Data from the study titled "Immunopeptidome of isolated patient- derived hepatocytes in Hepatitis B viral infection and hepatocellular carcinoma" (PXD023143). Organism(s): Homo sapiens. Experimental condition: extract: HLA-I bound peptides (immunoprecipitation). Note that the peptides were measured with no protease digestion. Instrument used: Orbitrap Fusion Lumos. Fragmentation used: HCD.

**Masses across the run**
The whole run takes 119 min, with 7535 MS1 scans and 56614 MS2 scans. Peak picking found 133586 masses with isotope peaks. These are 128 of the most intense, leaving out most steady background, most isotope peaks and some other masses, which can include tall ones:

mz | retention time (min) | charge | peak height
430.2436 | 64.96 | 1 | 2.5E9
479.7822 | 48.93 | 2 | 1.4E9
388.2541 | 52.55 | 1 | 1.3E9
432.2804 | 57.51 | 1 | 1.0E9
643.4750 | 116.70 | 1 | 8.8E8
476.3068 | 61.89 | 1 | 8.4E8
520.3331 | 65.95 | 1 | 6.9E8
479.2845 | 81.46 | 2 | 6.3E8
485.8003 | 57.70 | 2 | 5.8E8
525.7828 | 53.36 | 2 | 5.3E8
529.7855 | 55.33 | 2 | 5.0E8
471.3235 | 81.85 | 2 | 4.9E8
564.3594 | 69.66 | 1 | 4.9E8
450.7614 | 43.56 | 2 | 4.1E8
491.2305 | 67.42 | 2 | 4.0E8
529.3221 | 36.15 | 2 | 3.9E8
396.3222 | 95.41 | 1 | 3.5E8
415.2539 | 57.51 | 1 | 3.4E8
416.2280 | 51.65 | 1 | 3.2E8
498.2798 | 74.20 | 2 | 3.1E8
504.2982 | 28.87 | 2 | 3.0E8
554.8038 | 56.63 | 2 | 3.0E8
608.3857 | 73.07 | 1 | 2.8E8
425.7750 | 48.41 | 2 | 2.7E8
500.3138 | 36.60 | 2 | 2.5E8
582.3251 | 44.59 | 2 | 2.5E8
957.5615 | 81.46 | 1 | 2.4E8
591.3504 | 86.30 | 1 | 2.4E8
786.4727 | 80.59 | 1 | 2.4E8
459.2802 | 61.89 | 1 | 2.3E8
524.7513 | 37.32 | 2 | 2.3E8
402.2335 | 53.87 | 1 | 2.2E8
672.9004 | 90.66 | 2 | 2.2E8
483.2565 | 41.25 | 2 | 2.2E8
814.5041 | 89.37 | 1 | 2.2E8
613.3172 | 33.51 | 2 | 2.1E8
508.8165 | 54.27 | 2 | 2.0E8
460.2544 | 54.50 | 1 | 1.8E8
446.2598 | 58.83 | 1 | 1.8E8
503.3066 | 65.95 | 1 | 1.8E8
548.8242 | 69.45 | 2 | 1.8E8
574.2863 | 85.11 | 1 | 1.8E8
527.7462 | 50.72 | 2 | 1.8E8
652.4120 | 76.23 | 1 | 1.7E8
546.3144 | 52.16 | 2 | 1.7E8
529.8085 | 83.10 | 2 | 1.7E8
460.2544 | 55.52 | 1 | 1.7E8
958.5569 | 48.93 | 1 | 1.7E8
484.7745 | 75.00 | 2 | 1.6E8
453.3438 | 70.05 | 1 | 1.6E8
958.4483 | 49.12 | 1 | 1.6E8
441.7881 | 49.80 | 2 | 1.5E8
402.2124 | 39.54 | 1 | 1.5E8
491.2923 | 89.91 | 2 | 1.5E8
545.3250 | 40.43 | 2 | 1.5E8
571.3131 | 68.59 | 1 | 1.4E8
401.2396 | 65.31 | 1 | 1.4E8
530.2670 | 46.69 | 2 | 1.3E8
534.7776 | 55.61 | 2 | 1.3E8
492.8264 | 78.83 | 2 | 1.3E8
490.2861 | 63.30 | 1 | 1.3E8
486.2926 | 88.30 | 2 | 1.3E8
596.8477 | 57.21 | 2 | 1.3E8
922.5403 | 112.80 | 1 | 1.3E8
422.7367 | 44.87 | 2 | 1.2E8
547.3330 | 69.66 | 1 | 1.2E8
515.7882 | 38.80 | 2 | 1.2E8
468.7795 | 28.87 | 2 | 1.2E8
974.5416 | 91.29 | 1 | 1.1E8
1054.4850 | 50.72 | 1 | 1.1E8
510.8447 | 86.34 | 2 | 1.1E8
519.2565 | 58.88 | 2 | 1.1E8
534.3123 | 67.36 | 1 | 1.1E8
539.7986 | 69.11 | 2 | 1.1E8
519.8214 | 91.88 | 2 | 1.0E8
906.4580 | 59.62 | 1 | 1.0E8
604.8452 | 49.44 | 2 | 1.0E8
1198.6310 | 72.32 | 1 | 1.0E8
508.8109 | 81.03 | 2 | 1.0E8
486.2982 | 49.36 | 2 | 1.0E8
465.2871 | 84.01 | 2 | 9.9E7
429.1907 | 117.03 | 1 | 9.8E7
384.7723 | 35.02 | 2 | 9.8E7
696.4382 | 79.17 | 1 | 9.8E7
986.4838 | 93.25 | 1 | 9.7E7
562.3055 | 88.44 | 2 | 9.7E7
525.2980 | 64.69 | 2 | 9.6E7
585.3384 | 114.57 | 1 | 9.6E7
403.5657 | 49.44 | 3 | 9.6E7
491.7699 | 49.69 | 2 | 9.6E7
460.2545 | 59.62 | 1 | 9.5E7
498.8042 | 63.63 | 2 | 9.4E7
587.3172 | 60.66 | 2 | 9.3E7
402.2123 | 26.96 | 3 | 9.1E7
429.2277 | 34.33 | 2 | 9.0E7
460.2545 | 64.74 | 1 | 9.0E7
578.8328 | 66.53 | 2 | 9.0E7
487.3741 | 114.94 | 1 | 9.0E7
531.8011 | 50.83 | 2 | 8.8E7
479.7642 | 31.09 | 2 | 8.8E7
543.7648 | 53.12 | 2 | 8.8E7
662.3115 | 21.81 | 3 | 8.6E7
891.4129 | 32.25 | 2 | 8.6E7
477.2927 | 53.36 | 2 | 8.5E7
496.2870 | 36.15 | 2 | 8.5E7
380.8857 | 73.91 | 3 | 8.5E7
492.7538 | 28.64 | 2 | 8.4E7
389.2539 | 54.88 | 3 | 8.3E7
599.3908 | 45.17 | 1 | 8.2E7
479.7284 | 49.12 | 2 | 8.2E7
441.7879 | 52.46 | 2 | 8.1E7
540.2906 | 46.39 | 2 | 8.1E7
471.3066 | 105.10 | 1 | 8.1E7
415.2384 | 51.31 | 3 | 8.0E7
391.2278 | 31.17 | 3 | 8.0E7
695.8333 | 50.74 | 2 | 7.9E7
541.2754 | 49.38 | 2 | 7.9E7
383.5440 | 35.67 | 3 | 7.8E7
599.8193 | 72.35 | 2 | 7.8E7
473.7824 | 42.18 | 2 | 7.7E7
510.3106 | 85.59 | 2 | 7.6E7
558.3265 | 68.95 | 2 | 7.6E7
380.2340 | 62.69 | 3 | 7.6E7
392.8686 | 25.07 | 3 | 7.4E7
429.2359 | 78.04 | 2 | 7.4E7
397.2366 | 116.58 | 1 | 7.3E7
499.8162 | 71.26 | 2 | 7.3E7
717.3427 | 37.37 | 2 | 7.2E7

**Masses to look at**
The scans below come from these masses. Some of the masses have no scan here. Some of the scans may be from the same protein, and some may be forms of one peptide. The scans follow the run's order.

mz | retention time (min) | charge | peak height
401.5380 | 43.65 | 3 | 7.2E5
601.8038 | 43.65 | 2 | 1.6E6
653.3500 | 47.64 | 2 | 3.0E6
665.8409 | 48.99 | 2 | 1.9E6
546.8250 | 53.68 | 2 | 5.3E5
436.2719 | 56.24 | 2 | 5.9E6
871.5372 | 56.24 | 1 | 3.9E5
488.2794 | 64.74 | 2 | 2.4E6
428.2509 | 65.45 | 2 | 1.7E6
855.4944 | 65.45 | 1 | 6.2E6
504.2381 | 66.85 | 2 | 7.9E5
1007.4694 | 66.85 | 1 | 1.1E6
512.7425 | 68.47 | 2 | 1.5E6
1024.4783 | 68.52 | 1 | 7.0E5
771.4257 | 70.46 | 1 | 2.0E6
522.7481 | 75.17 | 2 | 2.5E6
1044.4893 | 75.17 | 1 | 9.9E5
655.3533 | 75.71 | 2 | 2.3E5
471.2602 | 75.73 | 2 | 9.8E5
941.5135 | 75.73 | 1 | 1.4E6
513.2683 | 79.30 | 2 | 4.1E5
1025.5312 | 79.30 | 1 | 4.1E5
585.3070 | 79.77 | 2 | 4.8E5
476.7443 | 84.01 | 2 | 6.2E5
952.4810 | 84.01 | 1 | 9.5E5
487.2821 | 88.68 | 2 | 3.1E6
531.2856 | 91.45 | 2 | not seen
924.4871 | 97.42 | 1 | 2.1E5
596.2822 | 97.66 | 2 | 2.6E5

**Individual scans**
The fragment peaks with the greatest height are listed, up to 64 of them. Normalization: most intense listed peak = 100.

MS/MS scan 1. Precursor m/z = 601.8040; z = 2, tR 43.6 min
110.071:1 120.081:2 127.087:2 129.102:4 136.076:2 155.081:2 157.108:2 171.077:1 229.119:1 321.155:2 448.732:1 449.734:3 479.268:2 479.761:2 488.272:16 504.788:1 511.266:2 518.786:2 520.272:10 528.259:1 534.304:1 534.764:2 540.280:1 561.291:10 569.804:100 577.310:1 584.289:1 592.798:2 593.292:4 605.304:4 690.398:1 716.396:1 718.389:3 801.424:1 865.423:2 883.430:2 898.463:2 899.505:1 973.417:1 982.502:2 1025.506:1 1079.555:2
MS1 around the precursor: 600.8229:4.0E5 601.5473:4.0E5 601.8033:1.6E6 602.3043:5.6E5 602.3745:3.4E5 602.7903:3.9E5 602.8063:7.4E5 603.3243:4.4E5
Peak identities:
605.304 → b5
718.389 → b6
865.423 → b7
511.266 → b8²⁺
321.155 → y2-NH3
534.304 → y4-CH4SO
883.430 → y7-CH4SO
982.502 → y8-CH4SO
801.424 → b7-CH4SO
577.310 → a5
690.398 → a6
569.804 → p-CH4SO²⁺
592.798 → p-H2O²⁺
593.292 → p-NH3²⁺
136.076 → imm. Y
Peptide candidates: {"RVYGELM[+15.9949]RY": "90%"}
From: Formin-binding protein 1-like (FNBP1L, Q5T0N5)

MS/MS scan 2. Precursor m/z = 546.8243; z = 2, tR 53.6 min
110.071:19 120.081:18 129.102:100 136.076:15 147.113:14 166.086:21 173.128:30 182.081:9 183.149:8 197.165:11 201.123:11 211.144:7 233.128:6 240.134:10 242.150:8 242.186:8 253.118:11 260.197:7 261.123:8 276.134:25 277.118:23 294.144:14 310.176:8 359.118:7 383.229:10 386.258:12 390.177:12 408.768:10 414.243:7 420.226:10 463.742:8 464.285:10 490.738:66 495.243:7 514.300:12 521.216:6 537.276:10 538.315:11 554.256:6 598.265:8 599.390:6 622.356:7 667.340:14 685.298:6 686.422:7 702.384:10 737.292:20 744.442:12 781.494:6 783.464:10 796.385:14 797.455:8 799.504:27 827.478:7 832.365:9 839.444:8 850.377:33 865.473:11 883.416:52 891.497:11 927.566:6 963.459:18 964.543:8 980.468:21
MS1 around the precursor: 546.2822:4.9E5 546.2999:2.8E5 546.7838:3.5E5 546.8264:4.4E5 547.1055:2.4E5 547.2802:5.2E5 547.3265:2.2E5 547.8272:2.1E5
Peak identities:
166.086 → y1
294.144 → y2
964.543 → y8
599.390 → b5
686.422 → b6
799.504 → b7
927.566 → b8
464.285 → b8²⁺
276.134 → y2-H2O
277.118 → y2-NH3
240.134 → b2-NH3
781.494 → b7-H2O
538.315 → p-NH3²⁺
120.081 → imm. F
Peptide candidates: {"KQKLTSIQF": "99%"}
From: GPI ethanolamine phosphate transferase 1 (PIGN, O95427)
Probable co-eluting peptide: KLISEMHSF [z=2] - b2 242.186, y2 253.118, y3 390.177, y4 521.216, b6 702.384, y6 737.292, b7 839.444, y7 850.377, y8 963.459

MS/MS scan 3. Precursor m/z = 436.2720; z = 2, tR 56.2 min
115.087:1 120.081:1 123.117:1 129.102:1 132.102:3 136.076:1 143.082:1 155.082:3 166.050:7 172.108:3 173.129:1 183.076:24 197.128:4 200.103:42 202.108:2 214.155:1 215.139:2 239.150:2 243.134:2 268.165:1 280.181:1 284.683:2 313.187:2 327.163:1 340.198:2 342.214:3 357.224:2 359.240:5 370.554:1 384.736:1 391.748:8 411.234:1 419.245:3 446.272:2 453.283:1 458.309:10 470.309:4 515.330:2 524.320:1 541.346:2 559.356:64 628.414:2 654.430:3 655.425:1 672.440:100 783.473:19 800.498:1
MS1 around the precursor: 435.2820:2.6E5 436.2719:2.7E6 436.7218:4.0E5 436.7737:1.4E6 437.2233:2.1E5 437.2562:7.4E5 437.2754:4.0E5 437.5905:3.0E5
Peak identities:
132.102 → y1
359.240 → y3
458.309 → y4
559.356 → y5
280.181 → y5²⁺
672.440 → y6
800.498 → y7
200.103 → b2
313.187 → b3
342.214 → y3-NH3
541.346 → y5-H2O
654.430 → y6-H2O
783.473 → y7-NH3
391.748 → y7-H2O²⁺
183.076 → b2-NH3
172.108 → a2
197.128 → internal-IT-H2O
215.139 → internal-IT
357.224 → internal-TVR
470.309 → internal-ITVR
Peptide candidates: {"AQITVRAL": "99%"}
From: OTU domain-containing protein 1 (OTUD1, Q5VV17)

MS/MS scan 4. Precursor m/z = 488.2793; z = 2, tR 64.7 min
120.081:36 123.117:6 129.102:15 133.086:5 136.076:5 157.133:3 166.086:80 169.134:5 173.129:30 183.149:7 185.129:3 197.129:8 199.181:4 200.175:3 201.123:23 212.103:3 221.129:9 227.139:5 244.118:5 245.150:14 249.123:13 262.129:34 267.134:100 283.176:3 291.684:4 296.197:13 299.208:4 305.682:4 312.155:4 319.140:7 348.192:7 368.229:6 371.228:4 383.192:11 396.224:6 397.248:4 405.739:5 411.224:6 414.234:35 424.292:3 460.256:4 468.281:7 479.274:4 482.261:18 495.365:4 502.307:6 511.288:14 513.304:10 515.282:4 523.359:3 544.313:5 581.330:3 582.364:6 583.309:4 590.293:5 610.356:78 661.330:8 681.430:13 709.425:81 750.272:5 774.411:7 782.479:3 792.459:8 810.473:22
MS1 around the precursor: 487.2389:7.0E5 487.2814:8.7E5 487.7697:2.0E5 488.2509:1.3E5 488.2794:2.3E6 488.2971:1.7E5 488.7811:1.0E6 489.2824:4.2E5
Peak identities:
166.086 → y1
267.134 → y2
299.208 → b3
414.234 → b4
511.288 → b5
610.356 → b6
305.682 → b6²⁺
709.425 → b7
810.473 → b8
405.739 → b8²⁺
249.123 → y2-H2O
348.192 → y3-H2O
544.313 → y5-H2O
396.224 → b4-H2O
792.459 → b8-H2O
200.175 → a2
582.364 → a6
681.430 → a7
782.479 → a8
479.274 → p-H2O²⁺
169.134 → internal-PV-CO
173.129 → internal-VT-CO
197.129 → internal-PV
201.123 → internal-VT
296.197 → internal-PVV
312.155 → internal-DPV
383.192 → internal-VADP
397.248 → internal-PVVT
411.224 → internal-DPVV
120.081 → imm. F
Peptide candidates: {"KVADPVVTF": "99%"}
From: 116 kDa U5 small nuclear ribonucleoprotein component (EFTUD2, Q15029)

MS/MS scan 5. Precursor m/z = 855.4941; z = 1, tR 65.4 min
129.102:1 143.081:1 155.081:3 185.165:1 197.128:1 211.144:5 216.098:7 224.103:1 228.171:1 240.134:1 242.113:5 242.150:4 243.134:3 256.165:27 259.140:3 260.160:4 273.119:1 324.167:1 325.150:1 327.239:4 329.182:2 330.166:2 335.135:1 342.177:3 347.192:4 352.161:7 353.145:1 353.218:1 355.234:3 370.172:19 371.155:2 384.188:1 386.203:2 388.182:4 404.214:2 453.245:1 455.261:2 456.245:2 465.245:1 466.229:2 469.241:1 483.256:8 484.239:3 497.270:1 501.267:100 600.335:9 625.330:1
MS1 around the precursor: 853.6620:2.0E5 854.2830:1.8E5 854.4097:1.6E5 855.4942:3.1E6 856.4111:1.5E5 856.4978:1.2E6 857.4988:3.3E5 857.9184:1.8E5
Peak identities:
260.160 → y2
347.192 → y3
404.214 → y4
501.267 → y5
600.335 → y6
143.081 → b2
256.165 → b3
355.234 → b4
242.150 → y2-H2O
329.182 → y3-H2O
386.203 → y4-H2O
483.256 → y5-H2O
484.239 → y5-NH3
228.171 → a3
327.239 → a4
155.081 → internal-PG
197.128 → internal-VP
216.098 → internal-SQ
224.103 → internal-PGS-H2O
242.113 → internal-PGS
273.119 → internal-GSQ
370.172 → internal-PGSQ
Peptide candidates: {"AAIVPGSQL": "99%"}
From: Interleukin-15 receptor subunit alpha (IL15RA, Q13261)

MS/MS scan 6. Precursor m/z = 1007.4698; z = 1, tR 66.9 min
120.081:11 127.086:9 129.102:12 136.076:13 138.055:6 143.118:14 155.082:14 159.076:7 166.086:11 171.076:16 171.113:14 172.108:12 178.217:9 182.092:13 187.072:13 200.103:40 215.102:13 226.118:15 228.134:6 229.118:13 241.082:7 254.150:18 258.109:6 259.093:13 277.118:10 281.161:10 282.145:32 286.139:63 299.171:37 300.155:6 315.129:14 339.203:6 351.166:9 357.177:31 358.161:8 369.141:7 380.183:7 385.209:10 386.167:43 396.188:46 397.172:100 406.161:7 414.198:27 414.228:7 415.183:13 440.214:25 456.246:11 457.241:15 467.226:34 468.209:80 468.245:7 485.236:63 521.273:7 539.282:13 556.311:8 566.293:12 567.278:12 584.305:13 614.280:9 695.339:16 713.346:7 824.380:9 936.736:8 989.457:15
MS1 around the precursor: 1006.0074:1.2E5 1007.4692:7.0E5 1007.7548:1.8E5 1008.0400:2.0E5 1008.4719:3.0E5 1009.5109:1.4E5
Peak identities:
166.086 → y1
200.103 → b2
299.171 → b3
414.198 → b4
485.236 → b5
584.305 → b6
713.346 → b7
277.118 → y2-H2O
406.161 → y3-H2O
396.188 → b4-H2O
397.172 → b4-NH3
467.226 → b5-H2O
468.209 → b5-NH3
566.293 → b6-H2O
567.278 → b6-NH3
695.339 → b7-H2O
824.380 → b8-H2O
172.108 → a2
457.241 → a5
556.311 → a6
989.457 → p-H2O
143.118 → internal-AV-CO
159.076 → internal-DA-CO
171.113 → internal-AV
187.072 → internal-DA
215.102 → internal-VD
229.118 → internal-VE
241.082 → internal-EE-H2O
259.093 → internal-EE
282.145 → internal-AVE-H2O
286.139 → internal-AVD
300.155 → internal-AVE
357.177 → internal-AVDA
358.161 → internal-VEE
385.209 → internal-VDAV
415.183 → internal-DAVE
120.081 → imm. F
Peptide candidates: {"QAVDAVEEF": "99%"}
From: Cytokine-like nuclear factor N-PAC (GLYR1, Q49A26)

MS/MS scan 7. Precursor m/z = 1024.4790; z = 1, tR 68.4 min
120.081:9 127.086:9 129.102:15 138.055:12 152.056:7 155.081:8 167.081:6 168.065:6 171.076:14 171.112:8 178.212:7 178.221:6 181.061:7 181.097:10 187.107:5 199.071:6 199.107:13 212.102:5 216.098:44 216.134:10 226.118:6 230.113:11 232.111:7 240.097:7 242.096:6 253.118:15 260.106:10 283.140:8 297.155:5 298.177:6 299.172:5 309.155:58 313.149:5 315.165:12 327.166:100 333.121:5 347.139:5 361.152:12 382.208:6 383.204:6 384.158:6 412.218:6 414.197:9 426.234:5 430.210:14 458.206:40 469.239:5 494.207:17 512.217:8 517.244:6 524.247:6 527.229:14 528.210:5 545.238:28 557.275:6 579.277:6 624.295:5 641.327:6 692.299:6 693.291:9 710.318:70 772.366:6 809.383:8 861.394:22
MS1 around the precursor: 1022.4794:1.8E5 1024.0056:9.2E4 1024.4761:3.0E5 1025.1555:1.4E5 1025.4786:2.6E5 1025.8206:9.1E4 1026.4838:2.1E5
Peak identities:
253.118 → y2
384.158 → y3
512.217 → y4
710.318 → y6
809.383 → y7
216.098 → b2
315.165 → b3
412.218 → b4
641.327 → b6
772.366 → b7
494.207 → y4-H2O
693.291 → y6-NH3
624.295 → b6-NH3
298.177 → internal-VPT
309.155 → internal-PTQ-H2O
327.166 → internal-PTQ
347.139 → internal-QMS
361.152 → internal-TQM
426.234 → internal-QVPT
458.206 → internal-PTQM
545.238 → internal-PTQMS
120.081 → imm. F
Peptide candidates: {"SQVPTQMSF": "99%"}
From: Short transient receptor potential channel 4-associated protein (TRPC4AP, Q8TEL6)

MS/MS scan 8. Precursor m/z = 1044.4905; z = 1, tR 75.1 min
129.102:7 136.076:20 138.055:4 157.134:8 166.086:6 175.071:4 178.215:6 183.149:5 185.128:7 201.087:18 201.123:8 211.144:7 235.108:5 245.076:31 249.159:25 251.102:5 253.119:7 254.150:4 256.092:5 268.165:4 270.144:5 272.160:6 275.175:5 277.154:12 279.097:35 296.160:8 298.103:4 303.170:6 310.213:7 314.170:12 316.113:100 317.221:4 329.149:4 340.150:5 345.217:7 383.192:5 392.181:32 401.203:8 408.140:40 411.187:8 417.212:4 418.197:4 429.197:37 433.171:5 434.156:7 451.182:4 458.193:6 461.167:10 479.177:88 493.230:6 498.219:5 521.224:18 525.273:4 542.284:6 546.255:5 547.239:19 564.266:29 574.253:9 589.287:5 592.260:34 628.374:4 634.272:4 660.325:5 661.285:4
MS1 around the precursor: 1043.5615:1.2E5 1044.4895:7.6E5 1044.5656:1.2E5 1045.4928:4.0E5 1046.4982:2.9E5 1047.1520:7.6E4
Peak identities:
166.086 → y1
253.119 → y2
340.150 → y3
277.154 → b2
392.181 → b3
521.224 → b4
592.260 → b5
235.108 → y2-H2O
574.253 → b5-H2O
249.159 → a2
493.230 → a4
564.266 → a5
254.150 → internal-AIS-H2O
272.160 → internal-AIS
296.160 → internal-EAI-H2O
298.103 → internal-DEA-H2O
314.170 → internal-EAI
316.113 → internal-DEA
401.203 → internal-EAIS
408.140 → internal-YDE
429.197 → internal-DEAI
479.177 → internal-YDEA
136.076 → imm. Y
Peptide candidates: {"IYDEAISSF": "99%"}
From: Tubulin epsilon chain (TUBE1, Q9UJT0)

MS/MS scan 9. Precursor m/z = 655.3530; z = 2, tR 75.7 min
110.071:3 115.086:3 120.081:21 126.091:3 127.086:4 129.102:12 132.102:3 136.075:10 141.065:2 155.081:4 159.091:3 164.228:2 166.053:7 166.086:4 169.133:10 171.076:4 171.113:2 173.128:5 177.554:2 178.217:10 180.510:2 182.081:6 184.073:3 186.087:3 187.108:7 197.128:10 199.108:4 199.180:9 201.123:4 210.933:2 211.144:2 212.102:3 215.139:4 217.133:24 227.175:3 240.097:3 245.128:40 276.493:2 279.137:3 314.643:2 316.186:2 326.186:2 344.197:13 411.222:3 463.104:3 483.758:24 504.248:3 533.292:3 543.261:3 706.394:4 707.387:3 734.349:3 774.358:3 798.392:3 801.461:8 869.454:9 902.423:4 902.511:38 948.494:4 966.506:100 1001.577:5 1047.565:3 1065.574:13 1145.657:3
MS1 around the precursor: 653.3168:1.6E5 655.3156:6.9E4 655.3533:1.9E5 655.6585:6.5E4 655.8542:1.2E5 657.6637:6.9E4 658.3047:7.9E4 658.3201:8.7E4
Peak identities:
166.053 → y1
279.137 → y2
706.394 → y6
869.454 → y7
966.506 → y8
483.758 → y8²⁺
1065.574 → y9
533.292 → y9²⁺
245.128 → b2
344.197 → b3
215.139 → y2-CH4SO
902.511 → y8-CH4SO
948.494 → y8-H2O
1001.577 → y9-CH4SO
1047.565 → y9-H2O
326.186 → b3-H2O
217.133 → a2
169.133 → internal-PV-CO
197.128 → internal-PV
199.180 → internal-LI-CO
227.175 → internal-LI
120.081 → imm. F
136.075 → imm. Y
Peptide candidates: {"FPVPYSRALIM[+15.9949]": "99%"}
From: Lysoplasmalogenase TMEM86A (TMEM86A, Q8N2M4)

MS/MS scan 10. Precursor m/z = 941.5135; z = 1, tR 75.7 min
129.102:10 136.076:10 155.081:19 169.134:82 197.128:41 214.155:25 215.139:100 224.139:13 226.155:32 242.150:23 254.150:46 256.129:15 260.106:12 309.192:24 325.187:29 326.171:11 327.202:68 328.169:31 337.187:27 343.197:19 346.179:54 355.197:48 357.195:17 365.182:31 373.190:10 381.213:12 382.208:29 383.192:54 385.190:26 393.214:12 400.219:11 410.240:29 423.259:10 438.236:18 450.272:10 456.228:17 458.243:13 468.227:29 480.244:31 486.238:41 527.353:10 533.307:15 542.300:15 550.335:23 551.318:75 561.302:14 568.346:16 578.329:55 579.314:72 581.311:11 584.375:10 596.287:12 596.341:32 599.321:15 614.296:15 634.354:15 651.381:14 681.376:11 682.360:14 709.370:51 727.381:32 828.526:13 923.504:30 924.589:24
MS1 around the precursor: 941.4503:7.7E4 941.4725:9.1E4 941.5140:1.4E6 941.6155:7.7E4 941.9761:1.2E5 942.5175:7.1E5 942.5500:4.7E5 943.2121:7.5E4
Peak identities:
215.139 → y2
346.179 → y3
542.300 → y5
599.321 → y6
242.150 → b2
343.197 → b3
400.219 → b4
596.341 → b6
727.381 → b7
197.128 → y2-H2O
328.169 → y3-H2O
682.360 → y7-H2O
382.208 → b4-H2O
383.192 → b4-NH3
480.244 → b5-NH3
578.329 → b6-H2O
579.314 → b6-NH3
709.370 → b7-H2O
214.155 → a2
568.346 → a6
923.504 → p-H2O
254.150 → internal-GPV
256.129 → internal-TGP
355.197 → internal-TGPV
385.190 → internal-GPVM
Peptide candidates: {"QLTGPVMPV": "99%"}
From: Large ribosomal subunit protein eL13 (RPL13, P26373)

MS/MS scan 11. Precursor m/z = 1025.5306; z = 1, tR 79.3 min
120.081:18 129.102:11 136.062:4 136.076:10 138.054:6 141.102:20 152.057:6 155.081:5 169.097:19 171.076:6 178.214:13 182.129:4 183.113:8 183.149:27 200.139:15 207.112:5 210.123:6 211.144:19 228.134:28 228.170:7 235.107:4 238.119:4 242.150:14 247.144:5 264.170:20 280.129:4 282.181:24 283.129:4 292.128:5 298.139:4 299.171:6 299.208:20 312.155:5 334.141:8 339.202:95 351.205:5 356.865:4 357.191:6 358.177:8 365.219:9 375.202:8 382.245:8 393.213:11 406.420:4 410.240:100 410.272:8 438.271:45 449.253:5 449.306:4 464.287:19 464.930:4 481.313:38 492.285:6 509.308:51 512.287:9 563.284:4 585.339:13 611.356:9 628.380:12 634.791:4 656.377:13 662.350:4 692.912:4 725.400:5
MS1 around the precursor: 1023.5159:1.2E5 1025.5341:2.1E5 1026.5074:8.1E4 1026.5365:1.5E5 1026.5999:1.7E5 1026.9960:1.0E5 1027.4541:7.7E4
Peak identities:
283.129 → y2
169.097 → b2
282.181 → b3
410.240 → b4
509.308 → b5
656.377 → b6
393.213 → b4-NH3
492.285 → b5-NH3
725.400 → b7-H2O
141.102 → a2
382.245 → a4
481.313 → a5
628.380 → a6
339.202 → internal-PIQ
375.202 → internal-QVF
438.271 → internal-PIQV
585.339 → internal-PIQVF
120.081 → imm. F
136.076 → imm. Y
Peptide candidates: {"APIQVFSTY": "99%"}
From: Neurabin-2 (PPP1R9B, Q96SB3)

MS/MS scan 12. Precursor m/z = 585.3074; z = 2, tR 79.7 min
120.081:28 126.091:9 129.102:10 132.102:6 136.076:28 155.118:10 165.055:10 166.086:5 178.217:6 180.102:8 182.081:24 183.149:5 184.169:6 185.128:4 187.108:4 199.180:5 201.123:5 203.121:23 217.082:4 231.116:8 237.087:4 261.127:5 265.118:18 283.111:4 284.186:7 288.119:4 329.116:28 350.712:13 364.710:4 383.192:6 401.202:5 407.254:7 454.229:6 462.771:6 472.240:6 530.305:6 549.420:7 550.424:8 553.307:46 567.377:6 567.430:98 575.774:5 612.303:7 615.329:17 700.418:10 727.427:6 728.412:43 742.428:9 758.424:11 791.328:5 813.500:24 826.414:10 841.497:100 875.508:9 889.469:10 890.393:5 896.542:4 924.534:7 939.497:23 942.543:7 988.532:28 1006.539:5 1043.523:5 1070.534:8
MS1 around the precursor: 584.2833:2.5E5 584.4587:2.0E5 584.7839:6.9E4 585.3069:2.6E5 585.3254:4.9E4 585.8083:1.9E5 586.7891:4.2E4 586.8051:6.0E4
Peak identities:
182.081 → y1
329.116 → y2
826.414 → y6
939.497 → y7
1070.534 → y8
231.116 → b2
615.329 → b5
728.412 → b6
364.710 → b6²⁺
841.497 → b7
988.532 → b8
265.118 → y2-CH4SO
1006.539 → y8-CH4SO
924.534 → b8-CH4SO
203.121 → a2
700.418 → a6
813.500 → a7
553.307 → p-CH4SO²⁺
261.127 → internal-LM[+15.9949]
136.076 → imm. Y
Peptide candidates: {"VMIRDILM[+15.9949]Y": "99%"}
From: Cullin-3 (CUL3, Q13618)

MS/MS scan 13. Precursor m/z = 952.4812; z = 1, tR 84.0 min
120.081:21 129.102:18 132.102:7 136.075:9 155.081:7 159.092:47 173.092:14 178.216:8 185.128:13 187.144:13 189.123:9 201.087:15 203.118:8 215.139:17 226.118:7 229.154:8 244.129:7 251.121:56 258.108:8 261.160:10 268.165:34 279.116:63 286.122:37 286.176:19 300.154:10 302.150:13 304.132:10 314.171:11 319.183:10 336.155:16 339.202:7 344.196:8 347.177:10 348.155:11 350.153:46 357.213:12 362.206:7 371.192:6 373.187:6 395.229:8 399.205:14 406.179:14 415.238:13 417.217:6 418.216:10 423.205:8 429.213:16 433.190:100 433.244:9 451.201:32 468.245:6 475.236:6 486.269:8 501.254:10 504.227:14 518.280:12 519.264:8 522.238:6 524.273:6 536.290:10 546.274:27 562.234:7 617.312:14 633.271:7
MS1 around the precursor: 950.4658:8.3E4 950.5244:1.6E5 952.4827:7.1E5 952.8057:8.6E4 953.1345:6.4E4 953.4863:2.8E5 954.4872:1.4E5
Peak identities:
132.102 → y1
189.123 → y2
279.116 → b2
350.153 → b3
451.201 → b4
300.154 → y3-H2O
371.192 → y4-H2O
433.190 → b4-H2O
546.274 → b5-H2O
617.312 → b6-H2O
251.121 → a2
423.205 → a4
258.108 → internal-AEG
268.165 → internal-ATI-H2O
286.122 → internal-MAT-H2O
286.176 → internal-ATI
304.132 → internal-MAT
314.171 → internal-IAE
357.213 → internal-ATIA
417.217 → internal-MATI
120.081 → imm. F
Peptide candidates: {"FMATIAEGL": "99%"}
From: Cytokine-like nuclear factor N-PAC (GLYR1, Q49A26)

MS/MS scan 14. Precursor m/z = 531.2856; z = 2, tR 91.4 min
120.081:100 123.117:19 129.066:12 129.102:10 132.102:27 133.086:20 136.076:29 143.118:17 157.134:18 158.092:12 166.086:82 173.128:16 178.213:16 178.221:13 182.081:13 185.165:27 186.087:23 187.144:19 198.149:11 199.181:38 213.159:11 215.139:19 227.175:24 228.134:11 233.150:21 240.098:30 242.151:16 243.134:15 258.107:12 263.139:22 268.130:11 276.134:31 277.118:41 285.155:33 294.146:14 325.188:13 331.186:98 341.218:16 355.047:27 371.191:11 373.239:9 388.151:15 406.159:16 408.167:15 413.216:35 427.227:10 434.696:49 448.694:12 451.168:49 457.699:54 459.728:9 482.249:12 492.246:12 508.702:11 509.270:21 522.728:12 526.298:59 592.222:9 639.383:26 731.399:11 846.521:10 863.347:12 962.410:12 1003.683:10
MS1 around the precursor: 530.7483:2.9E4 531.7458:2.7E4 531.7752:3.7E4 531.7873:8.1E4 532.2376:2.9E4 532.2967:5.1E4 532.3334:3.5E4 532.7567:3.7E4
Peak identities:
166.086 → y1
294.146 → y2
186.087 → b2
285.155 → b3
413.216 → b4
526.298 → b5
639.383 → b6
276.134 → y2-H2O
277.118 → y2-NH3
406.159 → y3-NH3
268.130 → b3-NH3
509.270 → b5-NH3
158.092 → a2
341.218 → internal-VQI
371.191 → internal-LEQ
120.081 → imm. F
Peptide candidates: {"NAVQILEQF": "99%"}
From: GPI ethanolamine phosphate transferase 1 (PIGN, O95427)

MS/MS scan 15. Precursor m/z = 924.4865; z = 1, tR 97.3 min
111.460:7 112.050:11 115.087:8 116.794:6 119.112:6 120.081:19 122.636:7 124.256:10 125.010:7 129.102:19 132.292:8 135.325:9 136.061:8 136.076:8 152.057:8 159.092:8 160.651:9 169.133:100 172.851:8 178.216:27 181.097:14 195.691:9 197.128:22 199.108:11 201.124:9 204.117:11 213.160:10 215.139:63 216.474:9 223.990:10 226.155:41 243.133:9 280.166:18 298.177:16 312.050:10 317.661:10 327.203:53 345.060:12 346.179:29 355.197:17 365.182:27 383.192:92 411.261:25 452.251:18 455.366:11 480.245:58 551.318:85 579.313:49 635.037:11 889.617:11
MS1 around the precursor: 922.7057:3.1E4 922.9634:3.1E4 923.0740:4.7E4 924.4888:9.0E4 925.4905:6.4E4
Relative to scan 10, the neutral mass is about 17.03 Da lighter. The peaks in common include that scan's y2 and y3. Moved by the same mass: that scan's b4 to 383.192, b6 to 579.313.
Peak identities:
215.139 → y2
346.179 → y3
383.192 → b4
480.245 → b5
579.313 → b6
365.182 → b4-H2O
197.128 → a2
298.177 → a3
355.197 → a4
452.251 → a5
551.318 → a6
Peptide candidates: {"[-17.0265]-QLTGPVMPV": "99%"}
From: Large ribosomal subunit protein eL13 (RPL13, P26373)

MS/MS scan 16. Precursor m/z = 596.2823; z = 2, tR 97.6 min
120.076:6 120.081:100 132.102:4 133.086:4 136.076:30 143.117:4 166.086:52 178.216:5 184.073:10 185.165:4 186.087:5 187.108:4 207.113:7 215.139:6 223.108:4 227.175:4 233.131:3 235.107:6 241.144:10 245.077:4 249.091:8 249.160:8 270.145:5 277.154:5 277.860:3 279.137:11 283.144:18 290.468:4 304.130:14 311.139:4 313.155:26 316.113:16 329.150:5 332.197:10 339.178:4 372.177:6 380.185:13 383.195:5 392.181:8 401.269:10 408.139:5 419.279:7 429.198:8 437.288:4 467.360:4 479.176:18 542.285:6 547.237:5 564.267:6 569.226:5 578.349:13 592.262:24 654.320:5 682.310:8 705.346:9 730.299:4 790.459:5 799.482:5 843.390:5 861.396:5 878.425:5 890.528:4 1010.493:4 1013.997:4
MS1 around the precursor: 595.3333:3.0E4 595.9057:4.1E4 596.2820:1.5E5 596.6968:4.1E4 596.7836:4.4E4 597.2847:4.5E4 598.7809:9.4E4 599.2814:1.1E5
Against scan 8, the neutral mass is about 147.07 Da heavier. Shared peaks include scan 8's b2, b3, b5 and y1.
Peak identities:
166.086 → y1
313.155 → y2
277.154 → b2
392.181 → b3
592.262 → b5
705.346 → b6
861.396 → b8-H2O
249.160 → a2
564.267 → a5
207.113 → internal-SF-CO
235.107 → internal-SF
245.077 → internal-DE
316.113 → internal-DEA
408.139 → internal-YDE
429.198 → internal-DEAI
479.176 → internal-YDEA
120.081 → imm. F
136.076 → imm. Y
Peptide candidates: {"IYDEAISSFF": "99%"}
From: Tubulin epsilon chain (TUBE1, Q9UJT0)

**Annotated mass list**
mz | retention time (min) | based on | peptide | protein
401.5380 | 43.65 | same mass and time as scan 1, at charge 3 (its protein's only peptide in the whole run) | RVYGELM[+15.9949]RY | FNBP1L (rests on one peptide)
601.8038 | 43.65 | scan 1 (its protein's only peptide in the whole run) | RVYGELM[+15.9949]RY | FNBP1L (rests on one peptide)
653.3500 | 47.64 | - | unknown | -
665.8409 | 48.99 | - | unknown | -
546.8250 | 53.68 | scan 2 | KQKLTSIQF | PIGN
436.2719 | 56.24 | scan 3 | AQITVRAL | OTUD1
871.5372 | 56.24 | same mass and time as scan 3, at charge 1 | AQITVRAL | OTUD1
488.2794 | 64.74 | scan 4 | KVADPVVTF | EFTUD2
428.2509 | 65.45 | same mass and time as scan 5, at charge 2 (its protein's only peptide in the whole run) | AAIVPGSQL | IL15RA (rests on one peptide)
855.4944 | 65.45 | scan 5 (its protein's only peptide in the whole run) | AAIVPGSQL | IL15RA (rests on one peptide)
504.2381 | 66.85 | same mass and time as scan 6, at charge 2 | QAVDAVEEF | GLYR1
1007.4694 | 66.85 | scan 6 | QAVDAVEEF | GLYR1
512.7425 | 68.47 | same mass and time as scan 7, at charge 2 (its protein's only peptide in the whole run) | SQVPTQMSF | TRPC4AP (rests on one peptide)
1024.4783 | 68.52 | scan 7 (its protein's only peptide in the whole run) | SQVPTQMSF | TRPC4AP (rests on one peptide)
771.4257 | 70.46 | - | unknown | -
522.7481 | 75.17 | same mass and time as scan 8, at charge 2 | IYDEAISSF | TUBE1
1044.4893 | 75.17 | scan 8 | IYDEAISSF | TUBE1
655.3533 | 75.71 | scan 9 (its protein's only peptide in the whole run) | FPVPYSRALIM[+15.9949] | TMEM86A (rests on one peptide)
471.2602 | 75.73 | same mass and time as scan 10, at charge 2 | QLTGPVMPV | RPL13
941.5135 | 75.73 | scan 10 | QLTGPVMPV | RPL13
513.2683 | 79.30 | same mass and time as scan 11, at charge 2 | APIQVFSTY | PPP1R9B
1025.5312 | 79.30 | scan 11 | APIQVFSTY | PPP1R9B
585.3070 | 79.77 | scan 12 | VMIRDILM[+15.9949]Y | CUL3
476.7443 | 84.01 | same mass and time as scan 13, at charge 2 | FMATIAEGL | GLYR1
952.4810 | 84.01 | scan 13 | FMATIAEGL | GLYR1
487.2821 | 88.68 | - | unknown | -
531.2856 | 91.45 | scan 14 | NAVQILEQF | PIGN
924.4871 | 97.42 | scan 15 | [-17.0265]-QLTGPVMPV | RPL13
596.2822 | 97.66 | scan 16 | IYDEAISSFF | TUBE1

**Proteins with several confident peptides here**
- Scans 2 and 14: 2 peptides of GPI ethanolamine phosphate transferase 1 (PIGN, O95427). These scans cover residues 363-371 and 759-767 of its 931 residues.
- Scans 6 and 13: 2 peptides of Cytokine-like nuclear factor N-PAC (GLYR1, Q49A26). These scans cover residues 81-89 and 447-455 of its 553 residues.
- Scans 8 and 16: 2 peptides of Tubulin epsilon chain (TUBE1, Q9UJT0). These scans cover residues 36-45 of its 475 residues.